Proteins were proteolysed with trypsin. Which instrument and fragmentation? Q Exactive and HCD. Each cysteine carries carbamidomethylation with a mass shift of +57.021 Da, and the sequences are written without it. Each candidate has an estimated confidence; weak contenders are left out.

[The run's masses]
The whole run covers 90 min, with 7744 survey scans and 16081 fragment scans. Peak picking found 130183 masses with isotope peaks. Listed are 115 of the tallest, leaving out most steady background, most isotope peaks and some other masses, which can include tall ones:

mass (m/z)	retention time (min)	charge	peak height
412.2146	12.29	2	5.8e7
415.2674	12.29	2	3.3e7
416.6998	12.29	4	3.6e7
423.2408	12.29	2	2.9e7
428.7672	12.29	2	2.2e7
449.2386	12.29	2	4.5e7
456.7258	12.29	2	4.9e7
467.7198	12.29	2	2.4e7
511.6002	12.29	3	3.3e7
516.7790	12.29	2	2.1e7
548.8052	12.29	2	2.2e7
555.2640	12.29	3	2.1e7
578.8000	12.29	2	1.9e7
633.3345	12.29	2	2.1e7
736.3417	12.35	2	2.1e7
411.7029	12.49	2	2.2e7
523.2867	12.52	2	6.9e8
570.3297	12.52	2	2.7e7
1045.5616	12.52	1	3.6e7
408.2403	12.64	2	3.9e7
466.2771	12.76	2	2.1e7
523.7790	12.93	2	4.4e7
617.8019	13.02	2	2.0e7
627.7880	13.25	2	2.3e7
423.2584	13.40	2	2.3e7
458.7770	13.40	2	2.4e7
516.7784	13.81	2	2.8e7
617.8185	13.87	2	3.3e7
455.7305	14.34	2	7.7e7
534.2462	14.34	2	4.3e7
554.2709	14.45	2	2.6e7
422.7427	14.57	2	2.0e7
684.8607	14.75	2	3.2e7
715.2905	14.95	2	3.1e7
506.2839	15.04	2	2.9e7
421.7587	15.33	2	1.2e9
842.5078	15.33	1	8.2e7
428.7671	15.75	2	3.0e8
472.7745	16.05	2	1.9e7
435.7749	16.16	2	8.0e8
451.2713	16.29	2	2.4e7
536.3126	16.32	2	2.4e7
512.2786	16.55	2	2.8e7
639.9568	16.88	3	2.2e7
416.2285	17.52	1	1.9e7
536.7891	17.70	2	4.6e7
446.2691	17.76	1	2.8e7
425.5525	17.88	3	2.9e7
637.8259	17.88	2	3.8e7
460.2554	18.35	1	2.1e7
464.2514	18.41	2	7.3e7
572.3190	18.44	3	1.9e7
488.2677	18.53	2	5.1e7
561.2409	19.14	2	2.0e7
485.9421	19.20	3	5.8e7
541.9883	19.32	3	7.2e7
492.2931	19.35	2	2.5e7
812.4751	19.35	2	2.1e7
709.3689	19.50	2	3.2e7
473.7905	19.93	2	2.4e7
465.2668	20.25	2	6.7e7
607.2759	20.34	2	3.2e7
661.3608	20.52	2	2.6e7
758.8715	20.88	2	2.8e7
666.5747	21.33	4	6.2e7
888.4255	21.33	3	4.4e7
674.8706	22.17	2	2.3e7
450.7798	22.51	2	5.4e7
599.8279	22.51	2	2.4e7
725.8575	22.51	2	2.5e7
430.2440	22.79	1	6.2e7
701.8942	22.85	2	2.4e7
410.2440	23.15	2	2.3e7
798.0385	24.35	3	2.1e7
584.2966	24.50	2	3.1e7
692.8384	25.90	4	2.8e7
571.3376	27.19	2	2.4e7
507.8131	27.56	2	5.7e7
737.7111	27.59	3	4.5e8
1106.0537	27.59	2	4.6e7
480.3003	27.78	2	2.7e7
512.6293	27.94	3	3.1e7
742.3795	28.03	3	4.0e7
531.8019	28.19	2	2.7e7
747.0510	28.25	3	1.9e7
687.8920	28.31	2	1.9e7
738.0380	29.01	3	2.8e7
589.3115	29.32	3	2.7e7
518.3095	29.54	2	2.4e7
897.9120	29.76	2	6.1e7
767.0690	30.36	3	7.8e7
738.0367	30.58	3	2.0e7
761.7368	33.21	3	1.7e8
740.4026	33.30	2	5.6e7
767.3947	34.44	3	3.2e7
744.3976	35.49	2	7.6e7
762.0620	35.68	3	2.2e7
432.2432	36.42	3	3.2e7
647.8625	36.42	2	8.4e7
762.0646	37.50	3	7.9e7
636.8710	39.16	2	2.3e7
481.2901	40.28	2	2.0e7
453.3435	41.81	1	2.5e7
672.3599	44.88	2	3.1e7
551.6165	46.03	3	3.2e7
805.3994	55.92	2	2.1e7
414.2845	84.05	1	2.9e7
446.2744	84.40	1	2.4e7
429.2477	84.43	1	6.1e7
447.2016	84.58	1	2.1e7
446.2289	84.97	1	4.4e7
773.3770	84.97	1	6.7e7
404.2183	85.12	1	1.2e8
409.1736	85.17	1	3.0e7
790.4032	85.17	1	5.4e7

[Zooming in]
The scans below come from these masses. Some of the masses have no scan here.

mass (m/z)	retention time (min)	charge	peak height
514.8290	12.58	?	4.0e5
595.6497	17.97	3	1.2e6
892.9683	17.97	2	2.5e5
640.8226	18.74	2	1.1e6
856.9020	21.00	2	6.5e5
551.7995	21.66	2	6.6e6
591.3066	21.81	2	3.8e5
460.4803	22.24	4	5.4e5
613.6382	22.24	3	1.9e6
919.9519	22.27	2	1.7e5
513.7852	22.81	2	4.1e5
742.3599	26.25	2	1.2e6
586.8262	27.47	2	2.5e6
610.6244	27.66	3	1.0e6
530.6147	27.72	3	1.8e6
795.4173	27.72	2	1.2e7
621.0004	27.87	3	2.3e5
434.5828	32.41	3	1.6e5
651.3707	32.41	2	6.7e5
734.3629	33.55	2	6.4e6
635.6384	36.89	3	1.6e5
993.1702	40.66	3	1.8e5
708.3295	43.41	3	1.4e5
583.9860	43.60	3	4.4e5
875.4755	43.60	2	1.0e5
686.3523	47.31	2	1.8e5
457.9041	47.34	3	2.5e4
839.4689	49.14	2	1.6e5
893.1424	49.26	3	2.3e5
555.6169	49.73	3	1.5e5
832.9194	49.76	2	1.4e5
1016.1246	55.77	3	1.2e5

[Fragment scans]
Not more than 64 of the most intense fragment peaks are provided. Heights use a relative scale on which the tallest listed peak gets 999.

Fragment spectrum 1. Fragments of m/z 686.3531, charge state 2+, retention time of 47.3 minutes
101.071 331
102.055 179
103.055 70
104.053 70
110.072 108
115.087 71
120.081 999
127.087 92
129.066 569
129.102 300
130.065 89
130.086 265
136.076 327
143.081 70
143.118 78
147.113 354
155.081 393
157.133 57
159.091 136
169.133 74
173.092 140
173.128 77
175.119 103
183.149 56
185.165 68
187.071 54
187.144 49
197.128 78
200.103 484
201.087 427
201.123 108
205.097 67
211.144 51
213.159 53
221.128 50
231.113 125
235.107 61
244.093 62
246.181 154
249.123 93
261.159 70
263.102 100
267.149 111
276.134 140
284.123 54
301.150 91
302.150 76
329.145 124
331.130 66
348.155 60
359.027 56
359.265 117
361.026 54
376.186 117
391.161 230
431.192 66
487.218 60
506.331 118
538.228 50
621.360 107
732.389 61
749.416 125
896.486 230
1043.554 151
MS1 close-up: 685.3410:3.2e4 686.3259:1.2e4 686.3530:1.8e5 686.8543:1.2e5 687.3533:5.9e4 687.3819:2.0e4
Rank 1: GAAEFFQDFLVK - 0.99
Marked peaks:
- a2, 101.071
- imm E, 102.055
- internal-AA-CO, 115.087
- imm F, 120.081
- b2, 129.066
- y1-H2O, 129.102
- y1-NH3, 130.086
- internal-AA, 143.081
- y1, 147.113
- internal-AE-CO, 173.092
- internal-LV-CO, 185.165
- b3, 200.103
- internal-AE, 201.087
- internal-LV, 213.159
- internal-DF-CO, 235.107
- internal-QD, 244.093
- y2, 246.181
- internal-FL, 261.159
- internal-DF, 263.102
- internal-FQ, 276.134
- a4, 301.150
- b4, 329.145
- internal-AEF, 348.155
- y3, 359.265
- internal-DFL, 376.186
- internal-FQD, 391.161
- y4, 506.331
- internal-FFQD, 538.228
- y5, 621.360
- y6-NH3, 732.389
- y6, 749.416
- y7, 896.486
- y8, 1043.554

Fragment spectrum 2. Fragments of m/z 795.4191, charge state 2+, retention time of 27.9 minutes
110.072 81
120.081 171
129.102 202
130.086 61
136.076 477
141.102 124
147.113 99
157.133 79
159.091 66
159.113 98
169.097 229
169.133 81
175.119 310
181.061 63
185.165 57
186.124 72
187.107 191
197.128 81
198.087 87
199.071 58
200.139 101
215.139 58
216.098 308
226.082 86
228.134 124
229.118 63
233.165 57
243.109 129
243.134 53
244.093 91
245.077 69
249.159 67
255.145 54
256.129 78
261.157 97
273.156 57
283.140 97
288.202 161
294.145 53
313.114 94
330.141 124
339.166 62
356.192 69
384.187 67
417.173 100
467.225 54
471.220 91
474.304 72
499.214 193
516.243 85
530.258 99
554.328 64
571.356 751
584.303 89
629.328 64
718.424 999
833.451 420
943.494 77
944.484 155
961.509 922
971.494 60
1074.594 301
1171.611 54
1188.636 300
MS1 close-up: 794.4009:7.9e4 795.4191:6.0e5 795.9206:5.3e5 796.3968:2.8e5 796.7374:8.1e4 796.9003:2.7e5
Rank 1: VSSQNIQDFPSVLR - 0.99
Marked peaks:
- imm F, 120.081
- a2, 159.113
- b2-H2O, 169.097
- y1, 175.119
- b2, 187.107
- internal-SQ-H2O, 198.087
- internal-NI-CO, 200.139
- internal-SQ, 216.098
- internal-NI, 228.134
- internal-QN, 243.109
- internal-QD, 244.093
- b3-H2O, 256.129
- y2, 288.202
- internal-SQN, 330.141
- internal-QNI, 356.192
- b4-H2O, 384.187
- internal-SSQN, 417.173
- internal-NIQD, 471.220
- y4, 474.304
- b5-NH3, 499.214
- b5, 516.243
- y5-NH3, 554.328
- y5, 571.356
- b6, 629.328
- y6, 718.424
- y7, 833.451
- y8-H2O, 943.494
- y8-NH3, 944.484
- y8, 961.509
- y9, 1074.594
- y10-NH3, 1171.611
- y10, 1188.636

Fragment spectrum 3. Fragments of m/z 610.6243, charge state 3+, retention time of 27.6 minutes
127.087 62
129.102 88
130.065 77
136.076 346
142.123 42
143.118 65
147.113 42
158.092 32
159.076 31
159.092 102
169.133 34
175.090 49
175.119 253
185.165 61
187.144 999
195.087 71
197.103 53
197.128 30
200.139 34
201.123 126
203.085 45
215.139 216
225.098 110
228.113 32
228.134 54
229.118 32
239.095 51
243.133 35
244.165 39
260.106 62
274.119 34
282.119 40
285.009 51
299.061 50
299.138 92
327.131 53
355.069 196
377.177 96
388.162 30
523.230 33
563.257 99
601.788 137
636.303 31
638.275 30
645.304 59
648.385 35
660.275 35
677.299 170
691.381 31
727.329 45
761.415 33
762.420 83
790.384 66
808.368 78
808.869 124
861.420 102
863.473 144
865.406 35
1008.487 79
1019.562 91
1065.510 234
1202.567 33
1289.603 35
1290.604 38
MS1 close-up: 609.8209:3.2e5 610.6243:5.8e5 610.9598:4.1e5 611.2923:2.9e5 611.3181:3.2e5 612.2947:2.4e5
Rank 1: TLYYSHGFAINWSDR - 0.99
Marked peaks:
- imm Y, 136.076
- y1-NH3, 158.092
- imm W, 159.092
- y1, 175.119
- a2, 187.144
- internal-HG, 195.087
- internal-SH-CO, 197.103
- b2-H2O, 197.128
- internal-IN-CO, 200.139
- b2, 215.139
- internal-SH, 225.098
- internal-IN, 228.134
- internal-WS, 274.119
- internal-SHG, 282.119
- internal-YY-CO, 299.138
- internal-YY, 327.131
- y3, 377.177
- internal-YSH, 388.162
- y4, 563.257
- y10^2+, 601.788
- y11-H2O^2+, 636.303
- y11^2+, 645.304
- y5-NH3, 660.275
- y5, 677.299
- y6, 790.384
- y13^2+, 808.368
- y13^2+ 13C, 808.869
- y7, 861.420
- y8, 1008.487
- y9, 1065.510
- y10, 1202.567
- y11, 1289.603
- y11 13C, 1290.604

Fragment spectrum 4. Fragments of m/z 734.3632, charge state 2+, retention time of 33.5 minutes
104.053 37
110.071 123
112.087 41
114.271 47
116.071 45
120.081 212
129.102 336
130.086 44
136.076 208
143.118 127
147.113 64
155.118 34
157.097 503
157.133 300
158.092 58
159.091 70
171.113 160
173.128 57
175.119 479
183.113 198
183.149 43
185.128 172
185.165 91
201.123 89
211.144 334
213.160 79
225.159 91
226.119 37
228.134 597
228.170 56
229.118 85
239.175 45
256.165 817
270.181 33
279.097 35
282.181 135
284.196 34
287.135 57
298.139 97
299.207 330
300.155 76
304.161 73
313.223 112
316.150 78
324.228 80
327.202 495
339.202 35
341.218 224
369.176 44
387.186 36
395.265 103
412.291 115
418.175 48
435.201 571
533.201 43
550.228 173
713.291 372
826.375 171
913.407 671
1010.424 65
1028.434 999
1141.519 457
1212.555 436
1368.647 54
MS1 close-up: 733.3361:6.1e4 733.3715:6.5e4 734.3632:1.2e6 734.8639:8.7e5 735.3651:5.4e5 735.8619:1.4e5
Rank 1: VGVAIDSLYDMER - 0.99
Marked peaks:
- imm M, 104.053
- imm R-NH3, 112.087
- a2, 129.102
- imm Y, 136.076
- internal-VA-CO, 143.118
- b2, 157.097
- internal-AI-CO, 157.133
- y1-NH3, 158.092
- internal-VA, 171.113
- internal-SL-CO, 173.128
- y1, 175.119
- internal-SL-H2O, 183.113
- internal-AI, 185.128
- internal-SL, 201.123
- internal-GVA, 228.134
- a3, 228.170
- internal-ID, 229.118
- b3, 256.165
- internal-YD, 279.097
- internal-VAI, 284.196
- y2-NH3, 287.135
- internal-IDS-H2O, 298.139
- a4, 299.207
- internal-AID, 300.155
- y2, 304.161
- internal-IDS, 316.150
- b4, 327.202
- internal-GVAI, 341.218
- internal-AIDS, 387.186
- y3-NH3, 418.175
- y3, 435.201
- y4-NH3, 533.201
- y4, 550.228
- y5, 713.291
- y6, 826.375
- y7, 913.407
- y8-H2O, 1010.424
- y8, 1028.434
- y9, 1141.519
- y10, 1212.555
- y12, 1368.647

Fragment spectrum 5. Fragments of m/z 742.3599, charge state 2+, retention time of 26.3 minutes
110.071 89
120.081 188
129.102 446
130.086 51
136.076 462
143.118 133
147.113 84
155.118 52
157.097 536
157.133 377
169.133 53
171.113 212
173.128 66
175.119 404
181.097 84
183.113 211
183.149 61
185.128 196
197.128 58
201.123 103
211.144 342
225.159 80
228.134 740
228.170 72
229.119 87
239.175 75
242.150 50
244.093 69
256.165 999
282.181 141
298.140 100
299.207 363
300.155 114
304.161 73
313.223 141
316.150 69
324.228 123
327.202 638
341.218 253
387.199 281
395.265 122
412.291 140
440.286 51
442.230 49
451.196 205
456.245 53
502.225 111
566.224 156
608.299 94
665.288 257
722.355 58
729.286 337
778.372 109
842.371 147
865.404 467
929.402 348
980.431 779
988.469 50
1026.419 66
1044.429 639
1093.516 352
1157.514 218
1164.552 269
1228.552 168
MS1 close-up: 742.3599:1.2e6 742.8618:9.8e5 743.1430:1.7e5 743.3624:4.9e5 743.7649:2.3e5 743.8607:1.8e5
Against scan 4, this peptide measures about 15.99 Da heavier. Recurring here: that scan's b2, b3, b4, y1 and y2. Shifted by that mass: that scan's y3 to 451.196, y4 to 566.224, y5 to 729.286, y6 to 842.371, y7 to 929.402.
Rank 1: VGVAIDSLYDM[+15.9949]ER - 0.99
Marked peaks:
- a2, 129.102
- imm Y, 136.076
- internal-VA-CO, 143.118
- b2, 157.097
- internal-AI-CO, 157.133
- internal-VA, 171.113
- internal-SL-CO, 173.128
- y1, 175.119
- internal-SL-H2O, 183.113
- internal-AI, 185.128
- internal-SL, 201.123
- internal-GVA, 228.134
- a3, 228.170
- internal-ID, 229.119
- b3, 256.165
- internal-IDS-H2O, 298.140
- a4, 299.207
- internal-AID, 300.155
- y2, 304.161
- internal-IDS, 316.150
- b4, 327.202
- internal-GVAI, 341.218
- y3-CH4SO, 387.199
- a5, 412.291
- b5, 440.286
- y3, 451.196
- y4-CH4SO, 502.225
- y4, 566.224
- y5-CH4SO, 665.288
- y5, 729.286
- y6-CH4SO, 778.372
- y6, 842.371
- y7-CH4SO, 865.404
- y7, 929.402
- y8-CH4SO, 980.431
- y8-H2O, 1026.419
- y8, 1044.429
- y9-CH4SO, 1093.516
- y9, 1157.514
- y10-CH4SO, 1164.552
- y10, 1228.552

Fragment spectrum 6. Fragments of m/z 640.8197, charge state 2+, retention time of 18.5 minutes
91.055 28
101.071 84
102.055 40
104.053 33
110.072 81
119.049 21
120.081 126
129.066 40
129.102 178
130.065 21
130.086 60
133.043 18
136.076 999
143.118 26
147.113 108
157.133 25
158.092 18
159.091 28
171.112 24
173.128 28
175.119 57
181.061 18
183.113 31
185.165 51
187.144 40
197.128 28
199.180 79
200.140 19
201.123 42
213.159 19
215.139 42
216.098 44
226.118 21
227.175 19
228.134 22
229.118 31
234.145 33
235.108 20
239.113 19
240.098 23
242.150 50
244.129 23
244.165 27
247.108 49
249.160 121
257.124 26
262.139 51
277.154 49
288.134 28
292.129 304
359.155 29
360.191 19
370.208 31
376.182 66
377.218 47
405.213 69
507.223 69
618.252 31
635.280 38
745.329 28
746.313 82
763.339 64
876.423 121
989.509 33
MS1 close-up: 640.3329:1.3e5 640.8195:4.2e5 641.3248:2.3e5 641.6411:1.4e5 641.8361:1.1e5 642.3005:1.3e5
Rank 1: QYLNICLDNK - 0.25; alternatively QYLINCLDNK - 0.25; alternatively other - 0.50
Marked peaks, taking the likeliest candidate:
- a1, 101.071
- y1-H2O, 129.102
- y1-NH3, 130.086
- imm C(cam), 133.043
- imm Y, 136.076
- y1, 147.113
- internal-LN-CO, 200.140
- internal-LD-CO, 201.123
- internal-LN, 228.134
- internal-LD, 229.118
- y2-NH3, 244.129
- internal-YL-CO, 249.160
- internal-YL, 277.154
- b2, 292.129
- y3-NH3, 359.155
- y3, 376.182
- a3, 377.218
- b3, 405.213
- y7, 876.423
- y8, 989.509

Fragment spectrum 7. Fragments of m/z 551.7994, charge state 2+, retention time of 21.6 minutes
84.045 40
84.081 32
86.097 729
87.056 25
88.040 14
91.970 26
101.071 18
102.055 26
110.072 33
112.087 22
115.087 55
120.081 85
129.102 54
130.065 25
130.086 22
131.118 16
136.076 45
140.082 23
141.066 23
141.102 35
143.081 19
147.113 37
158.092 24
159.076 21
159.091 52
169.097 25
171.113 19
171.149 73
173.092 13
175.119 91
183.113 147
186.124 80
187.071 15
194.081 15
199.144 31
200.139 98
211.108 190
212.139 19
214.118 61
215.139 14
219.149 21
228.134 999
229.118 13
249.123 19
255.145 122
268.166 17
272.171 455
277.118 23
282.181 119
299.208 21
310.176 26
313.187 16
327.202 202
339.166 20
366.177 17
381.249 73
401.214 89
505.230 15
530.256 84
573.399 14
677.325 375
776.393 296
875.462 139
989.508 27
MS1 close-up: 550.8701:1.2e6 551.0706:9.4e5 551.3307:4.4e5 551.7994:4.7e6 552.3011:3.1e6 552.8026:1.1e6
Rank 1: LNVVFEEPR - 0.99
Marked peaks:
- imm E-H2O, 84.045
- imm L/I, 86.097
- imm N, 87.056
- imm E, 102.055
- imm R-NH3, 112.087
- imm F, 120.081
- y1-NH3, 158.092
- internal-VV-CO, 171.149
- y1, 175.119
- internal-NV-CO, 186.124
- internal-VV, 199.144
- a2, 200.139
- b2-NH3, 211.108
- internal-NV, 214.118
- b2, 228.134
- internal-FE-CO, 249.123
- y2-NH3, 255.145
- y2, 272.171
- internal-FE, 277.118
- a3, 299.208
- b3-NH3, 310.176
- internal-NVV, 313.187
- b3, 327.202
- y5^2+, 339.166
- y3, 401.214
- internal-VFEE, 505.230
- y4, 530.256
- y5, 677.325
- y6, 776.393
- y7, 875.462
- y8, 989.508

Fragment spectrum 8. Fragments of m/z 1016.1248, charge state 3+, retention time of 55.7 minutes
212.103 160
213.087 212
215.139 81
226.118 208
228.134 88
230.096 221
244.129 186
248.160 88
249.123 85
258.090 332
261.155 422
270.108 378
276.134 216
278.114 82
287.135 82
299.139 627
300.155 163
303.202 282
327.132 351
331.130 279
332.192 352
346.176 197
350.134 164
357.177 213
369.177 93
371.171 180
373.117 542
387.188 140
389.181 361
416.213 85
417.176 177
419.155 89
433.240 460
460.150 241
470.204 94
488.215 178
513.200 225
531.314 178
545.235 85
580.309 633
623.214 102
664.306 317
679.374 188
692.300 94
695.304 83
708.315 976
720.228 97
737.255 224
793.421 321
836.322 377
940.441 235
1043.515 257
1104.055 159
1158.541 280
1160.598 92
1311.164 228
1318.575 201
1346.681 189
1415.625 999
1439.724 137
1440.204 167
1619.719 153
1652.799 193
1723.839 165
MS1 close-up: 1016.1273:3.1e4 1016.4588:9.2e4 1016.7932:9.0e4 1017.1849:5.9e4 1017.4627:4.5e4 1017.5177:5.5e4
Rank 1: YYADSILNPDGFAGFPCDSYNVFTANK - 0.99
Marked peaks:
- internal-NP, 212.103
- internal-PD, 213.087
- internal-LN, 228.134
- internal-PC-CO, 230.096
- y2-NH3, 244.129
- internal-FT, 249.123
- internal-PC, 258.090
- y2, 261.155
- internal-PDG, 270.108
- internal-GFA, 276.134
- internal-YN, 278.114
- internal-TAN, 287.135
- a2, 299.139
- b2, 327.132
- y3, 332.192
- internal-YAD, 350.134
- internal-PCD, 373.117
- internal-ADSI, 387.188
- y4-NH3, 416.213
- internal-PDGF, 417.176
- y4, 433.240
- internal-PCDS, 460.150
- internal-PDGFA, 488.215
- b4, 513.200
- internal-PDGFAG, 545.235
- y5, 580.309
- internal-PCDSY, 623.214
- y6, 679.374
- b6-H2O, 695.304
- y12^2+, 708.315
- internal-PCDSYN, 737.255
- y7, 793.421
- b8, 940.441
- y9, 1043.515
- y10, 1158.541
- y11, 1318.575
- y12, 1415.625
- y14, 1619.719

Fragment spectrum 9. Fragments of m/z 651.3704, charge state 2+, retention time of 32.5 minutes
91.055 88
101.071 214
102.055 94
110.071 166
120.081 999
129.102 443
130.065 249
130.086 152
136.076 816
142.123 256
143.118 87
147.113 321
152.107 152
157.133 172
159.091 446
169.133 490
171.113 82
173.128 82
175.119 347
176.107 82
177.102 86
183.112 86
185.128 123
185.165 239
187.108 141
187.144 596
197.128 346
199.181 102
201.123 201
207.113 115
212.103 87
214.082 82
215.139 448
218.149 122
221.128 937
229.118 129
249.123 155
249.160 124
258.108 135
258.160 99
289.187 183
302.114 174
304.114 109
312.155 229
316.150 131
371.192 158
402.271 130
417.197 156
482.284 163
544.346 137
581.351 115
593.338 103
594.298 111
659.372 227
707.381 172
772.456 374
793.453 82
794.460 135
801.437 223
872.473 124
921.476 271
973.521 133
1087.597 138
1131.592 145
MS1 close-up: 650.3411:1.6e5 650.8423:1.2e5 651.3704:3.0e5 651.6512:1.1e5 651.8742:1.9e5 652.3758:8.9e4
Rank 1: LTSDILDAAIAAK - 0.99
Marked peaks:
- y1-H2O, 129.102
- y1-NH3, 130.086
- y1, 147.113
- a2, 187.144
- b2-H2O, 197.128
- y2-NH3, 201.123
- b2, 215.139
- y2, 218.149
- internal-DAA, 258.108
- y3, 289.187
- internal-TSD, 304.114
- internal-SDI, 316.150
- internal-LDAA, 371.192
- y4, 402.271
- b4, 417.197
- y6, 544.346
- y7, 659.372
- y8, 772.456
- y11, 1087.597

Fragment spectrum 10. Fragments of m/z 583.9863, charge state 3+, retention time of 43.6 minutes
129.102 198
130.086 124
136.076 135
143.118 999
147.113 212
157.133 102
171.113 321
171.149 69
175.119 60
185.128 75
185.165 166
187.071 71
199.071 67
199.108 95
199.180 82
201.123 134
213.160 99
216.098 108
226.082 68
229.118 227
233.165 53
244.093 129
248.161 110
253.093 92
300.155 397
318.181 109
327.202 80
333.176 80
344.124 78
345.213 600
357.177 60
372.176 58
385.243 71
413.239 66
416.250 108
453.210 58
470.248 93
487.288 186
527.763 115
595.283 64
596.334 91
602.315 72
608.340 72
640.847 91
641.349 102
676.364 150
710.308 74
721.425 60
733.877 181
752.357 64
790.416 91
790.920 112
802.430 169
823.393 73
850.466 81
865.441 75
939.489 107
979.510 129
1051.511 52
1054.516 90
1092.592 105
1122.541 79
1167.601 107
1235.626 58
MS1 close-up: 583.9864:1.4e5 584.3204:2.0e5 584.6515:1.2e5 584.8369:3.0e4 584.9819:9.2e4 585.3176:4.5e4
Rank 1: GIIDAILDHSIDAAPTK - 0.99
Marked peaks:
- y1-H2O, 129.102
- y1-NH3, 130.086
- a2, 143.118
- y1, 147.113
- internal-AI-CO, 157.133
- b2, 171.113
- internal-AI, 185.128
- internal-DA, 187.071
- internal-PT, 199.108
- internal-SI, 201.123
- internal-ID, 229.118
- y2, 248.161
- internal-DH, 253.093
- internal-IDA, 300.155
- y3-H2O, 327.202
- y3, 345.213
- internal-IIDA, 413.239
- y4, 416.250
- internal-LDHS, 453.210
- y9^2+, 470.248
- y5, 487.288
- y10^2+, 527.763
- y6, 602.315
- y12^2+, 640.847
- y12^2+ 13C, 641.349
- y13^2+, 676.364
- y14^2+, 733.877
- y15^2+, 790.416
- y15^2+ 13C, 790.920
- y8, 802.430
- y9, 939.489
- y10, 1054.516
- y11, 1167.601

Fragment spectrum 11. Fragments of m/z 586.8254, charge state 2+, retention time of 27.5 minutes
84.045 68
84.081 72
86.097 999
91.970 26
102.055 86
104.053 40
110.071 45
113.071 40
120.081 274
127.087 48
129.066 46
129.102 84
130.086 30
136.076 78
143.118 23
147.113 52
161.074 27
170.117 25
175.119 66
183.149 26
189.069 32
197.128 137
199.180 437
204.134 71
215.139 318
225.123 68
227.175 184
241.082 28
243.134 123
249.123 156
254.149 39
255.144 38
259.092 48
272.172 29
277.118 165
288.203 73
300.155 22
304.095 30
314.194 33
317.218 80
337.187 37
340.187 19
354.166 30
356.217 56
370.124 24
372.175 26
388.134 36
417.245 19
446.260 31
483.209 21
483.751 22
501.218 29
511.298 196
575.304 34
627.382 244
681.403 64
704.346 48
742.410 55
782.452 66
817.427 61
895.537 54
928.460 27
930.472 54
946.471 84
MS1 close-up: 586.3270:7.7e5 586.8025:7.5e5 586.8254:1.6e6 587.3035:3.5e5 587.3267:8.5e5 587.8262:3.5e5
Rank 1: LLEIEEELGK - 0.99
Marked peaks:
- imm E-H2O, 84.045
- imm K-NH3, 84.081
- imm L/I, 86.097
- imm E, 102.055
- y1-H2O, 129.102
- y1-NH3, 130.086
- y1, 147.113
- a2, 199.180
- y2, 204.134
- b2, 227.175
- internal-ELG, 300.155
- y3, 317.218
- internal-EIE-H2O, 354.166
- b3, 356.217
- internal-EEE-H2O, 370.124
- internal-EIE, 372.175
- internal-EEE, 388.134
- y4, 446.260
- internal-EIEE, 501.218
- y5, 575.304
- y6, 704.346
- y7, 817.427
- y8-H2O, 928.460
- y8, 946.471

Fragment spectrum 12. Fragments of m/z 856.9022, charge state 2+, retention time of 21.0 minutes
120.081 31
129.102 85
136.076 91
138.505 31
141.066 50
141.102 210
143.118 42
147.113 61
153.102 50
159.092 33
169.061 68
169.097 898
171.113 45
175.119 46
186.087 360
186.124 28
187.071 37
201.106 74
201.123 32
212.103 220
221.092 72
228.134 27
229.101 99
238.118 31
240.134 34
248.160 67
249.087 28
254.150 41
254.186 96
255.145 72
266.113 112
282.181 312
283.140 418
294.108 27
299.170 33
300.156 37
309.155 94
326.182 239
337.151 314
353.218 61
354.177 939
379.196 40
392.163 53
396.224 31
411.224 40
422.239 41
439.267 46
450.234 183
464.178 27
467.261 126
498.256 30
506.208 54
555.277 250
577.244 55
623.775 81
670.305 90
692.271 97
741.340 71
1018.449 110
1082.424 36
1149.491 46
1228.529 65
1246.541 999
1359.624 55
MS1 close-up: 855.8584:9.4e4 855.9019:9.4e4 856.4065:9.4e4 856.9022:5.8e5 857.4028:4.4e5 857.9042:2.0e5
Rank 1: ANPAIPMYNADGSYTK - 0.99
Marked peaks:
- y1-H2O, 129.102
- imm Y, 136.076
- internal-PA-CO, 141.102
- y1, 147.113
- b2-NH3, 169.061
- internal-PA, 169.097
- b2, 186.087
- internal-AD, 187.071
- internal-PM-CO, 201.106
- internal-NP, 212.103
- internal-PM, 229.101
- y2, 248.160
- a3, 255.145
- b3-NH3, 266.113
- internal-PAI, 282.181
- b3, 283.140
- a4, 326.182
- b4-NH3, 337.151
- b4, 354.177
- internal-PMY, 392.163
- internal-NPAI, 396.224
- y3, 411.224
- a5, 439.267
- b5-NH3, 450.234
- internal-YNAD, 464.178
- b5, 467.261
- y4, 498.256
- internal-PMYN, 506.208
- y5, 555.277
- internal-PMYNA, 577.244
- y11^2+, 623.775
- y6, 670.305
- internal-PMYNAD, 692.271
- y7, 741.340
- y9, 1018.449
- y10, 1149.491
- y11-H2O, 1228.529
- y11, 1246.541
- y12, 1359.624

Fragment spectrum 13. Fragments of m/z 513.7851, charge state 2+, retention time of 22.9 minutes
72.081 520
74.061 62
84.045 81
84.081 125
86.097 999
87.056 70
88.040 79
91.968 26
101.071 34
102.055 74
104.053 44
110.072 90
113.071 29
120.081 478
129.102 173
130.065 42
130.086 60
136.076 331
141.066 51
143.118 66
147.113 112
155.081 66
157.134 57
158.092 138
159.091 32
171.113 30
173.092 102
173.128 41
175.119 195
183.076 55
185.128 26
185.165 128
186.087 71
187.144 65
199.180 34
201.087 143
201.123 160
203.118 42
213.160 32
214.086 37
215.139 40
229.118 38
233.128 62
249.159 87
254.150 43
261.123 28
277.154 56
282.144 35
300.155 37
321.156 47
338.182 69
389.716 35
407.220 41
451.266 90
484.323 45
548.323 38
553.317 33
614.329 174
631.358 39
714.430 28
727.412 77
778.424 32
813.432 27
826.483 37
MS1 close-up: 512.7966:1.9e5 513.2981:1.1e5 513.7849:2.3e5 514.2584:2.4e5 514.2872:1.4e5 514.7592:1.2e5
Rank 1: EAVLYIYR - 0.99
Marked peaks:
- imm V, 72.081
- imm E-H2O, 84.045
- imm L/I, 86.097
- a1, 102.055
- imm Y, 136.076
- internal-AV-CO, 143.118
- y1-NH3, 158.092
- internal-AV, 171.113
- a2, 173.092
- y1, 175.119
- b2-H2O, 183.076
- internal-VL-CO, 185.165
- b2, 201.087
- internal-VL, 213.160
- internal-LY-CO, 249.159
- internal-LY, 277.154
- b3-H2O, 282.144
- b3, 300.155
- y2-NH3, 321.156
- y2, 338.182
- y3, 451.266
- y4, 614.329
- y5, 727.412
- y6, 826.483

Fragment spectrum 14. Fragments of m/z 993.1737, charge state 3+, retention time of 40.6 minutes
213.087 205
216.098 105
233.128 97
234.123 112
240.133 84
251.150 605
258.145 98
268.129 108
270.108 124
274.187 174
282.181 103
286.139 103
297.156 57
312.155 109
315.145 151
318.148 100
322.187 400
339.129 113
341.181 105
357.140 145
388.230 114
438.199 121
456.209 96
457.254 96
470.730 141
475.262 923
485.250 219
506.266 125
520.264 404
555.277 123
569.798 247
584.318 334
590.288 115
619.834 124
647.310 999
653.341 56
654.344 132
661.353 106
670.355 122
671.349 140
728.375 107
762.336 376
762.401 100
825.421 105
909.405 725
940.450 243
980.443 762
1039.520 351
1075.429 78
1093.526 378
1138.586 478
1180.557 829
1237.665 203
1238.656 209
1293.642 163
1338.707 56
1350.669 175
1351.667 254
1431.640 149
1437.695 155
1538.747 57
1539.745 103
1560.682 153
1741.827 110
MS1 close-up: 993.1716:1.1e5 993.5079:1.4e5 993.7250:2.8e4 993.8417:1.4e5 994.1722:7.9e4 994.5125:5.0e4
Rank 1: LHAYVSGPDVVVTTTSGISLAFDGDSNVR - 0.99
Marked peaks:
- internal-PD, 213.087
- b4-H2O^2+, 234.123
- internal-SGI-H2O, 240.133
- b2, 251.150
- internal-SGI, 258.145
- internal-GPD, 270.108
- y2, 274.187
- internal-PDV, 312.155
- b3, 322.187
- internal-VSGP, 341.181
- internal-SGPD, 357.140
- y3, 388.230
- y4-H2O, 457.254
- b9^2+, 470.730
- y4, 475.262
- b4, 485.250
- b10^2+, 520.264
- b11^2+, 569.798
- b5, 584.318
- y5, 590.288
- y6, 647.310
- b6-H2O, 653.341
- b6, 671.349
- b7, 728.375
- y7, 762.336
- b8, 825.421
- y8, 909.405
- b9, 940.450
- y9, 980.443
- b10, 1039.520
- y10, 1093.526
- b11, 1138.586
- y11, 1180.557
- b12, 1237.665
- y12, 1293.642
- b13, 1338.707
- y13, 1350.669
- y13 13C, 1351.667
- y14, 1437.695
- y15, 1538.747
- y15 13C, 1539.745

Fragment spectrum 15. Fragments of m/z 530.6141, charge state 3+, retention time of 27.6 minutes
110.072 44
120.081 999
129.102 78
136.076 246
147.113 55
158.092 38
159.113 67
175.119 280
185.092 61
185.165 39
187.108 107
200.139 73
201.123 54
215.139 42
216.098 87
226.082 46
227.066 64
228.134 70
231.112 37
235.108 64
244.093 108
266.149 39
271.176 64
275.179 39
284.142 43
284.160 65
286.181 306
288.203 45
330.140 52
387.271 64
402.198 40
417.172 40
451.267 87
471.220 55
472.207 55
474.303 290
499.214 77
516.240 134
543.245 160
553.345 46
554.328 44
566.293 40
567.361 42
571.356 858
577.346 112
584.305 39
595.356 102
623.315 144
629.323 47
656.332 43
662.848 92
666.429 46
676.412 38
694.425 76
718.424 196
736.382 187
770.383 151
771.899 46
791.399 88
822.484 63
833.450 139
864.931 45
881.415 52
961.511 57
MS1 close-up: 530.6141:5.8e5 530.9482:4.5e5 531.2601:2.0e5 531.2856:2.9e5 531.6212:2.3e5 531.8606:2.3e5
Same neutral mass as scan 2, in a different charge state and at about the same time. Recurring here: scan 2's b6, y1, y2, y4, y5, y6, y7 and y8.
Rank 1: VSSQNIQDFPSVLR - 0.99
Marked peaks:
- imm F, 120.081
- y1-NH3, 158.092
- a2, 159.113
- y1, 175.119
- internal-PS, 185.092
- b2, 187.108
- internal-NI-CO, 200.139
- internal-SQ, 216.098
- internal-NI, 228.134
- internal-QD, 244.093
- internal-PSV-H2O, 266.149
- y2-NH3, 271.176
- internal-PSV, 284.160
- y5^2+, 286.181
- y2, 288.203
- internal-SQN, 330.140
- y3, 387.271
- b4, 402.198
- internal-SSQN, 417.172
- internal-NIQD, 471.220
- y4, 474.303
- b5-NH3, 499.214
- b5, 516.240
- y5-H2O, 553.345
- y5-NH3, 554.328
- y5, 571.356
- b6, 629.323
- y6, 718.424
- y7, 833.450
- y8, 961.511

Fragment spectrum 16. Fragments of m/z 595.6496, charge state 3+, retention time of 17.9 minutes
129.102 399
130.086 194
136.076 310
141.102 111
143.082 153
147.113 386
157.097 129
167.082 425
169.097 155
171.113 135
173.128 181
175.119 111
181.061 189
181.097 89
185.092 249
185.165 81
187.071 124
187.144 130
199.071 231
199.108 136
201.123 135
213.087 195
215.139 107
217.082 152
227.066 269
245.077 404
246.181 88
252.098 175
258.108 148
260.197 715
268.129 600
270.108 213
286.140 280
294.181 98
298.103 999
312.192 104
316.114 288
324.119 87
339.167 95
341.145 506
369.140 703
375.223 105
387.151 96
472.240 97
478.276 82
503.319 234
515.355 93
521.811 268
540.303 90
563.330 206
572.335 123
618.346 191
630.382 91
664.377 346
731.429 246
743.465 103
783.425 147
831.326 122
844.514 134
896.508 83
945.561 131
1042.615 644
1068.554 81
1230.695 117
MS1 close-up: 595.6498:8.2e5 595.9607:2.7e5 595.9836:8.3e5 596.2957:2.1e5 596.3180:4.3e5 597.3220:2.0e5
Rank 1: EDAAAPSTPTIIDKDLK - 0.99
Marked peaks:
- y1-H2O, 129.102
- y1-NH3, 130.086
- internal-AP-CO, 141.102
- internal-AA, 143.082
- y1, 147.113
- internal-PS-CO, 157.097
- internal-PS-H2O, 167.082
- internal-AP, 169.097
- internal-TP-CO, 171.113
- internal-TP-H2O, 181.097
- internal-PS, 185.092
- internal-DA, 187.071
- internal-TI-CO, 187.144
- internal-TP, 199.108
- internal-TI, 215.139
- a2, 217.082
- b2-H2O, 227.066
- b2, 245.077
- internal-DAA, 258.108
- y2, 260.197
- internal-PST-H2O, 268.129
- internal-PST, 286.140
- internal-PTI-H2O, 294.181
- b3-H2O, 298.103
- internal-PTI, 312.192
- b3, 316.114
- b4-H2O, 369.140
- y3, 375.223
- b4, 387.151
- internal-IDKD, 472.240
- y4, 503.319
- y9^2+, 521.811
- internal-PTIID, 540.303
- y10-H2O^2+, 563.330
- y10^2+, 572.335
- y5, 618.346
- y12^2+, 664.377
- y6, 731.429
- y7, 844.514
- y8, 945.561
- y9, 1042.615
- y11, 1230.695

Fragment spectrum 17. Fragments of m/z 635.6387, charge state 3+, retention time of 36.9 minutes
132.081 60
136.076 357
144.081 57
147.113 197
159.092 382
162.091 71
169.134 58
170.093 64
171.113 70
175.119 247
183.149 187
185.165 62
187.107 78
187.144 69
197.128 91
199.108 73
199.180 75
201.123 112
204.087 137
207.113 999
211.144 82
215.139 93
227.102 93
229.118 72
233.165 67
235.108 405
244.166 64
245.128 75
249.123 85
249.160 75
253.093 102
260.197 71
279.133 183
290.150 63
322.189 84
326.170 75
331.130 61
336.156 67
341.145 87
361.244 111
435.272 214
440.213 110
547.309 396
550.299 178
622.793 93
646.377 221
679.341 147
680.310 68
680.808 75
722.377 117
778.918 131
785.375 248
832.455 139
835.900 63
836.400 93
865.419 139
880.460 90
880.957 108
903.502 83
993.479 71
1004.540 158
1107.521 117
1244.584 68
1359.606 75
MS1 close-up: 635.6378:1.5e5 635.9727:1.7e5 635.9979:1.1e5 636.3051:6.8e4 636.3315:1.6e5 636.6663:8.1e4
Rank 1: SFTPIDHNQWEDIFR - 0.99
Marked peaks:
- imm W, 159.092
- internal-TP-CO, 171.113
- y1, 175.119
- internal-PI-CO, 183.149
- internal-TP, 199.108
- internal-ID-CO, 201.123
- a2, 207.113
- internal-PI, 211.144
- internal-ID, 229.118
- b2, 235.108
- internal-FT, 249.123
- internal-DH, 253.093
- y2, 322.189
- internal-PID, 326.170
- b3, 336.156
- y3, 435.272
- y4, 550.299
- y9^2+, 622.793
- y5, 679.341
- y10^2+, 680.310
- y10^2+ 13C, 680.808
- y12^2+, 785.375
- y13^2+, 835.900
- y13^2+ 13C, 836.400
- y6, 865.419
- y7, 993.479
- y8, 1107.521
- y9, 1244.584
- y10, 1359.606

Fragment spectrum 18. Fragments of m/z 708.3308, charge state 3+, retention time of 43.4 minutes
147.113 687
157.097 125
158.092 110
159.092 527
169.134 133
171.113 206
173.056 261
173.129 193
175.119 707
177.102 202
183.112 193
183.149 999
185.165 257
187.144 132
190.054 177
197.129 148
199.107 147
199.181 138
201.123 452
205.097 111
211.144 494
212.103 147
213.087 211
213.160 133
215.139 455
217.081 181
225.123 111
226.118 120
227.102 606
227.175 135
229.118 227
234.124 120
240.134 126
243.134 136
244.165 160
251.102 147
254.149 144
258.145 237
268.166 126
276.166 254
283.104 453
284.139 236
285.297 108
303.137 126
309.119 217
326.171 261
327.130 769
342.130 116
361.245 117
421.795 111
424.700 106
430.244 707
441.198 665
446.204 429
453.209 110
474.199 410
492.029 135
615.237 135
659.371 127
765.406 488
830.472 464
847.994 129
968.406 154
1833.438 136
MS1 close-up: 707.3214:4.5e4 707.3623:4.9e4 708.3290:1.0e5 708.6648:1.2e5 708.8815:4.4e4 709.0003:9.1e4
Rank 1: not identified

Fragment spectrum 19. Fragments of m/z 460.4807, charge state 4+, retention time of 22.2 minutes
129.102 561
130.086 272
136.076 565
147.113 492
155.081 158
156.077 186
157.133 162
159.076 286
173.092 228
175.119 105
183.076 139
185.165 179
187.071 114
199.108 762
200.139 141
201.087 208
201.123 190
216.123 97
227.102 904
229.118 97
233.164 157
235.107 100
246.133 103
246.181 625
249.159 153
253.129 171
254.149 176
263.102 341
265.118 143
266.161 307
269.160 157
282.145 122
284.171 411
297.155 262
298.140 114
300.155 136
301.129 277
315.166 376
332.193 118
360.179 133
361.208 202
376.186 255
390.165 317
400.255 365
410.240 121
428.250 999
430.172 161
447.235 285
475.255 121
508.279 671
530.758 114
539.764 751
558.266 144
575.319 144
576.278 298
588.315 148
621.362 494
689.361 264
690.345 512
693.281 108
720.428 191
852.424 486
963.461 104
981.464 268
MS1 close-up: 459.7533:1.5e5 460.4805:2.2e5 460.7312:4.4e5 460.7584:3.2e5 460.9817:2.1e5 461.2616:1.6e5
Rank 1: KADIFDAPEYIEYHK - 0.99
Marked peaks:
- y1-H2O, 129.102
- y1-NH3, 130.086
- imm Y, 136.076
- y1, 147.113
- internal-AD-CO, 159.076
- internal-AD, 187.071
- internal-PE-CO, 199.108
- b2, 200.139
- internal-DI-CO, 201.123
- internal-PE, 227.102
- internal-DI, 229.118
- internal-FD-CO, 235.107
- internal-FD, 263.102
- y2-H2O, 266.161
- y2, 284.171
- b3-H2O, 297.155
- b3-NH3, 298.140
- internal-ADI, 300.155
- internal-YH, 301.129
- b3, 315.166
- y8^3+, 360.179
- internal-DIF, 376.186
- internal-PEY, 390.165
- a4, 400.255
- b4-H2O, 410.240
- b4, 428.250
- internal-EYH, 430.172
- y3, 447.235
- y8-H2O^2+, 530.758
- y8^2+, 539.764
- y4-H2O, 558.266
- b5, 575.319
- y4, 576.278
- y5, 689.361
- b6, 690.345
- y6, 852.424
- y7-H2O, 963.461
- y7, 981.464

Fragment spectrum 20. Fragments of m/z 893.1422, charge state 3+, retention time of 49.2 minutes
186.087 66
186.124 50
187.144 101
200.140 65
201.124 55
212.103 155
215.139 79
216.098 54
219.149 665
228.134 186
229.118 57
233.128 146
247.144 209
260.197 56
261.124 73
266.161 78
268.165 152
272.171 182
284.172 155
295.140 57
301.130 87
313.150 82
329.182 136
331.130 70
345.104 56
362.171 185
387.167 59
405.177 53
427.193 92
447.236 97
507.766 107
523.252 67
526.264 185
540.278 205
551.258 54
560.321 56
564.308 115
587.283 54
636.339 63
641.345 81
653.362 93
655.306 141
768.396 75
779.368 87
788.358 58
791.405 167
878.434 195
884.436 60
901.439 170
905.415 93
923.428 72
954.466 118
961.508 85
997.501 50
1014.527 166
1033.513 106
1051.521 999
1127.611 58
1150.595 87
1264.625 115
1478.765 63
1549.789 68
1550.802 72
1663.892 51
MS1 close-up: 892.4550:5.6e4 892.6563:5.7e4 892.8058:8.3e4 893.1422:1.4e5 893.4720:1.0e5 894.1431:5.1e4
Rank 1: FVDPNTNIILATLNVPYGSSLYHK selected as M+1 - 0.99
Marked peaks:
- internal-TL-CO, 187.144
- internal-NI-CO, 200.140
- internal-SL, 201.124
- internal-PN, 212.103
- internal-TL, 215.139
- internal-NT, 216.098
- a2, 219.149
- internal-NI, 228.134
- internal-PY-CO, 233.128
- b2, 247.144
- internal-PY, 261.124
- y2-H2O, 266.161
- y2, 284.172
- internal-PNT-H2O, 295.140
- internal-YH, 301.130
- internal-PNT, 313.150
- internal-TNI, 329.182
- b3, 362.171
- internal-PYGS, 405.177
- internal-PNTN, 427.193
- y3, 447.236
- y9^2+, 526.264
- internal-PNTNI, 540.278
- y4, 560.321
- internal-PNTNII, 653.362
- b7, 788.358
- y7, 791.405
- b8, 901.439
- y8, 954.466
- b9-NH3, 997.501
- b9, 1014.527
- y9-H2O, 1033.513
- y9, 1051.521
- b10, 1127.611
- y10, 1150.595
- y11, 1264.625
- y13, 1478.765
- y14, 1549.789
- y14 13C, 1550.802

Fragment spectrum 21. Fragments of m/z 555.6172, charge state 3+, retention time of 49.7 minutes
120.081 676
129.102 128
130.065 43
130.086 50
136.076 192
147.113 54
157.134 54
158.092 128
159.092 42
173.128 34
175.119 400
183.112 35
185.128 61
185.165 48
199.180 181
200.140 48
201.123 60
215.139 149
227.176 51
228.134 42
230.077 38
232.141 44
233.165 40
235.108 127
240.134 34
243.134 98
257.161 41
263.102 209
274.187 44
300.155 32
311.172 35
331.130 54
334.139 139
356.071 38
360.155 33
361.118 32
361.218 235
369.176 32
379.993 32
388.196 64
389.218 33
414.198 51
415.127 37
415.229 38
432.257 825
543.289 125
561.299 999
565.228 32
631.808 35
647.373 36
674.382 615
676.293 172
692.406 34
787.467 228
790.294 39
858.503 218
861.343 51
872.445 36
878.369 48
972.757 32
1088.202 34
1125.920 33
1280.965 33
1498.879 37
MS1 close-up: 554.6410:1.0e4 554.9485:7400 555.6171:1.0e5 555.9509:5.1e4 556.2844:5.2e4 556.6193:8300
Rank 1: FDALNDMALLEASVR - 0.99
Marked peaks:
- imm F, 120.081
- internal-AL-CO, 157.134
- y1-NH3, 158.092
- y1, 175.119
- internal-AL, 185.128
- internal-LL-CO, 199.180
- internal-LN-CO, 200.140
- internal-LE-CO, 215.139
- internal-LL, 227.176
- internal-LN, 228.134
- internal-ND, 230.077
- a2, 235.108
- internal-LE, 243.134
- y2-NH3, 257.161
- b2, 263.102
- y2, 274.187
- internal-DAL, 300.155
- b3, 334.139
- internal-NDM, 361.118
- y3, 361.218
- internal-DALN, 414.198
- y4-NH3, 415.229
- y4, 432.257
- y5-H2O, 543.289
- y5, 561.299
- y6, 674.382
- b6, 676.293
- y7, 787.467
- y8, 858.503
- b8-NH3, 861.343
- b8, 878.369

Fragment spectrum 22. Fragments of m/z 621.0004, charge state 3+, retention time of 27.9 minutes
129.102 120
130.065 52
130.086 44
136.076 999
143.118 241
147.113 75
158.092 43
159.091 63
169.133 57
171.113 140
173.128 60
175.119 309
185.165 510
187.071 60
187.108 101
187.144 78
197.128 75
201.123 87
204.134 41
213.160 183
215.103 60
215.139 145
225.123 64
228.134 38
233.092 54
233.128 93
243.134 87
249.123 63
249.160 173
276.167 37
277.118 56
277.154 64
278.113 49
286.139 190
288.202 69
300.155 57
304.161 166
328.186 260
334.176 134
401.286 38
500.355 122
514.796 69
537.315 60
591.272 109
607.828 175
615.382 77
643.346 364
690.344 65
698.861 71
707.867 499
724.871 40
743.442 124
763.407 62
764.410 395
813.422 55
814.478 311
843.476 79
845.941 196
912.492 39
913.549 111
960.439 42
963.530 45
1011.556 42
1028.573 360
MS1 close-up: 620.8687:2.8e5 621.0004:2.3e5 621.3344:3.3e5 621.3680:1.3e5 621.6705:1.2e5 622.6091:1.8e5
Rank 1: GLYLEAGEVVLRQEER - 0.99
Marked peaks:
- imm Y, 136.076
- a2, 143.118
- y1-NH3, 158.092
- b2, 171.113
- y1, 175.119
- internal-VL-CO, 185.165
- internal-GE, 187.071
- internal-VL, 213.160
- internal-LE-CO, 215.139
- internal-LE-H2O, 225.123
- internal-LE, 243.134
- internal-LY-CO, 249.160
- internal-LY, 277.154
- internal-GEV, 286.139
- y2, 304.161
- internal-EVV, 328.186
- b3, 334.176
- y8^2+, 514.796
- y10^2+, 607.828
- y11^2+, 643.346
- y12-H2O^2+, 698.861
- y12^2+, 707.867
- y13^2+, 764.410
- y6-NH3, 813.422
- y14^2+, 845.941
- y7-NH3, 912.492
- y8-NH3, 1011.556

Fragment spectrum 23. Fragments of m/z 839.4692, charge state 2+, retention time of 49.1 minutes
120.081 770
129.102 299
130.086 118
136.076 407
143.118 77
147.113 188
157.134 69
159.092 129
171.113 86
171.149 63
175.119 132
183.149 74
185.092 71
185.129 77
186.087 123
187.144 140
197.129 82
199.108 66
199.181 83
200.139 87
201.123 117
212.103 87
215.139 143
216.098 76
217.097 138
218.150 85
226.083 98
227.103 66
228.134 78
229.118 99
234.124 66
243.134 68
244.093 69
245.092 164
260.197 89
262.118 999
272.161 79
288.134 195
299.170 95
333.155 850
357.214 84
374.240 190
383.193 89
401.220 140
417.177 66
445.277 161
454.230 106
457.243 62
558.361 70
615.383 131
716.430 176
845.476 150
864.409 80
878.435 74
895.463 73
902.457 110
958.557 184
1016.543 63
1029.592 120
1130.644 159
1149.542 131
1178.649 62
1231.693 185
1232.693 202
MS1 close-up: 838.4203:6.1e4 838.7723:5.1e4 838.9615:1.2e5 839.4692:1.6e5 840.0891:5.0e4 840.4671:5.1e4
Rank 1: no peptide assigned

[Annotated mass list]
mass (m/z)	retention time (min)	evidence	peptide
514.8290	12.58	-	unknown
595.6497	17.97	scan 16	EDAAAPSTPTIIDKDLK
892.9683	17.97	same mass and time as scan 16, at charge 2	EDAAAPSTPTIIDKDLK
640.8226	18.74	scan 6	QYLNICLDNK (only a guess)
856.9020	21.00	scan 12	ANPAIPMYNADGSYTK
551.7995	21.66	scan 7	LNVVFEEPR
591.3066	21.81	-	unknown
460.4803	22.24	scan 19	KADIFDAPEYIEYHK
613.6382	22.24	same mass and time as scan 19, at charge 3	KADIFDAPEYIEYHK
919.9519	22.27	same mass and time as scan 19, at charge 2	KADIFDAPEYIEYHK
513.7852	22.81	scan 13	EAVLYIYR
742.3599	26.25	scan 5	VGVAIDSLYDM[+15.9949]ER
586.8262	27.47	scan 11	LLEIEEELGK
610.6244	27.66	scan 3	TLYYSHGFAINWSDR
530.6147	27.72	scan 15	VSSQNIQDFPSVLR
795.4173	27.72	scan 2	VSSQNIQDFPSVLR
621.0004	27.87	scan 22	GLYLEAGEVVLRQEER
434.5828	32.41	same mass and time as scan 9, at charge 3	LTSDILDAAIAAK
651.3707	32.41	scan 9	LTSDILDAAIAAK
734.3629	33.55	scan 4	VGVAIDSLYDMER
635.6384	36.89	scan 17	SFTPIDHNQWEDIFR
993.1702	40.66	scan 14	LHAYVSGPDVVVTTTSGISLAFDGDSNVR
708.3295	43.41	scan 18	unknown
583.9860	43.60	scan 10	GIIDAILDHSIDAAPTK
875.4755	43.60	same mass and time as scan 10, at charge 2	GIIDAILDHSIDAAPTK
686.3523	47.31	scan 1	GAAEFFQDFLVK
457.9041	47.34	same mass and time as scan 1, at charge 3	GAAEFFQDFLVK
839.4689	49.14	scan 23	unknown
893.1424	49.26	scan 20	FVDPNTNIILATLNVPYGSSLYHK selected as M+1
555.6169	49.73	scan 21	FDALNDMALLEASVR
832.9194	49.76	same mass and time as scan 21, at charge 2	FDALNDMALLEASVR
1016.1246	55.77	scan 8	YYADSILNPDGFAGFPCDSYNVFTANK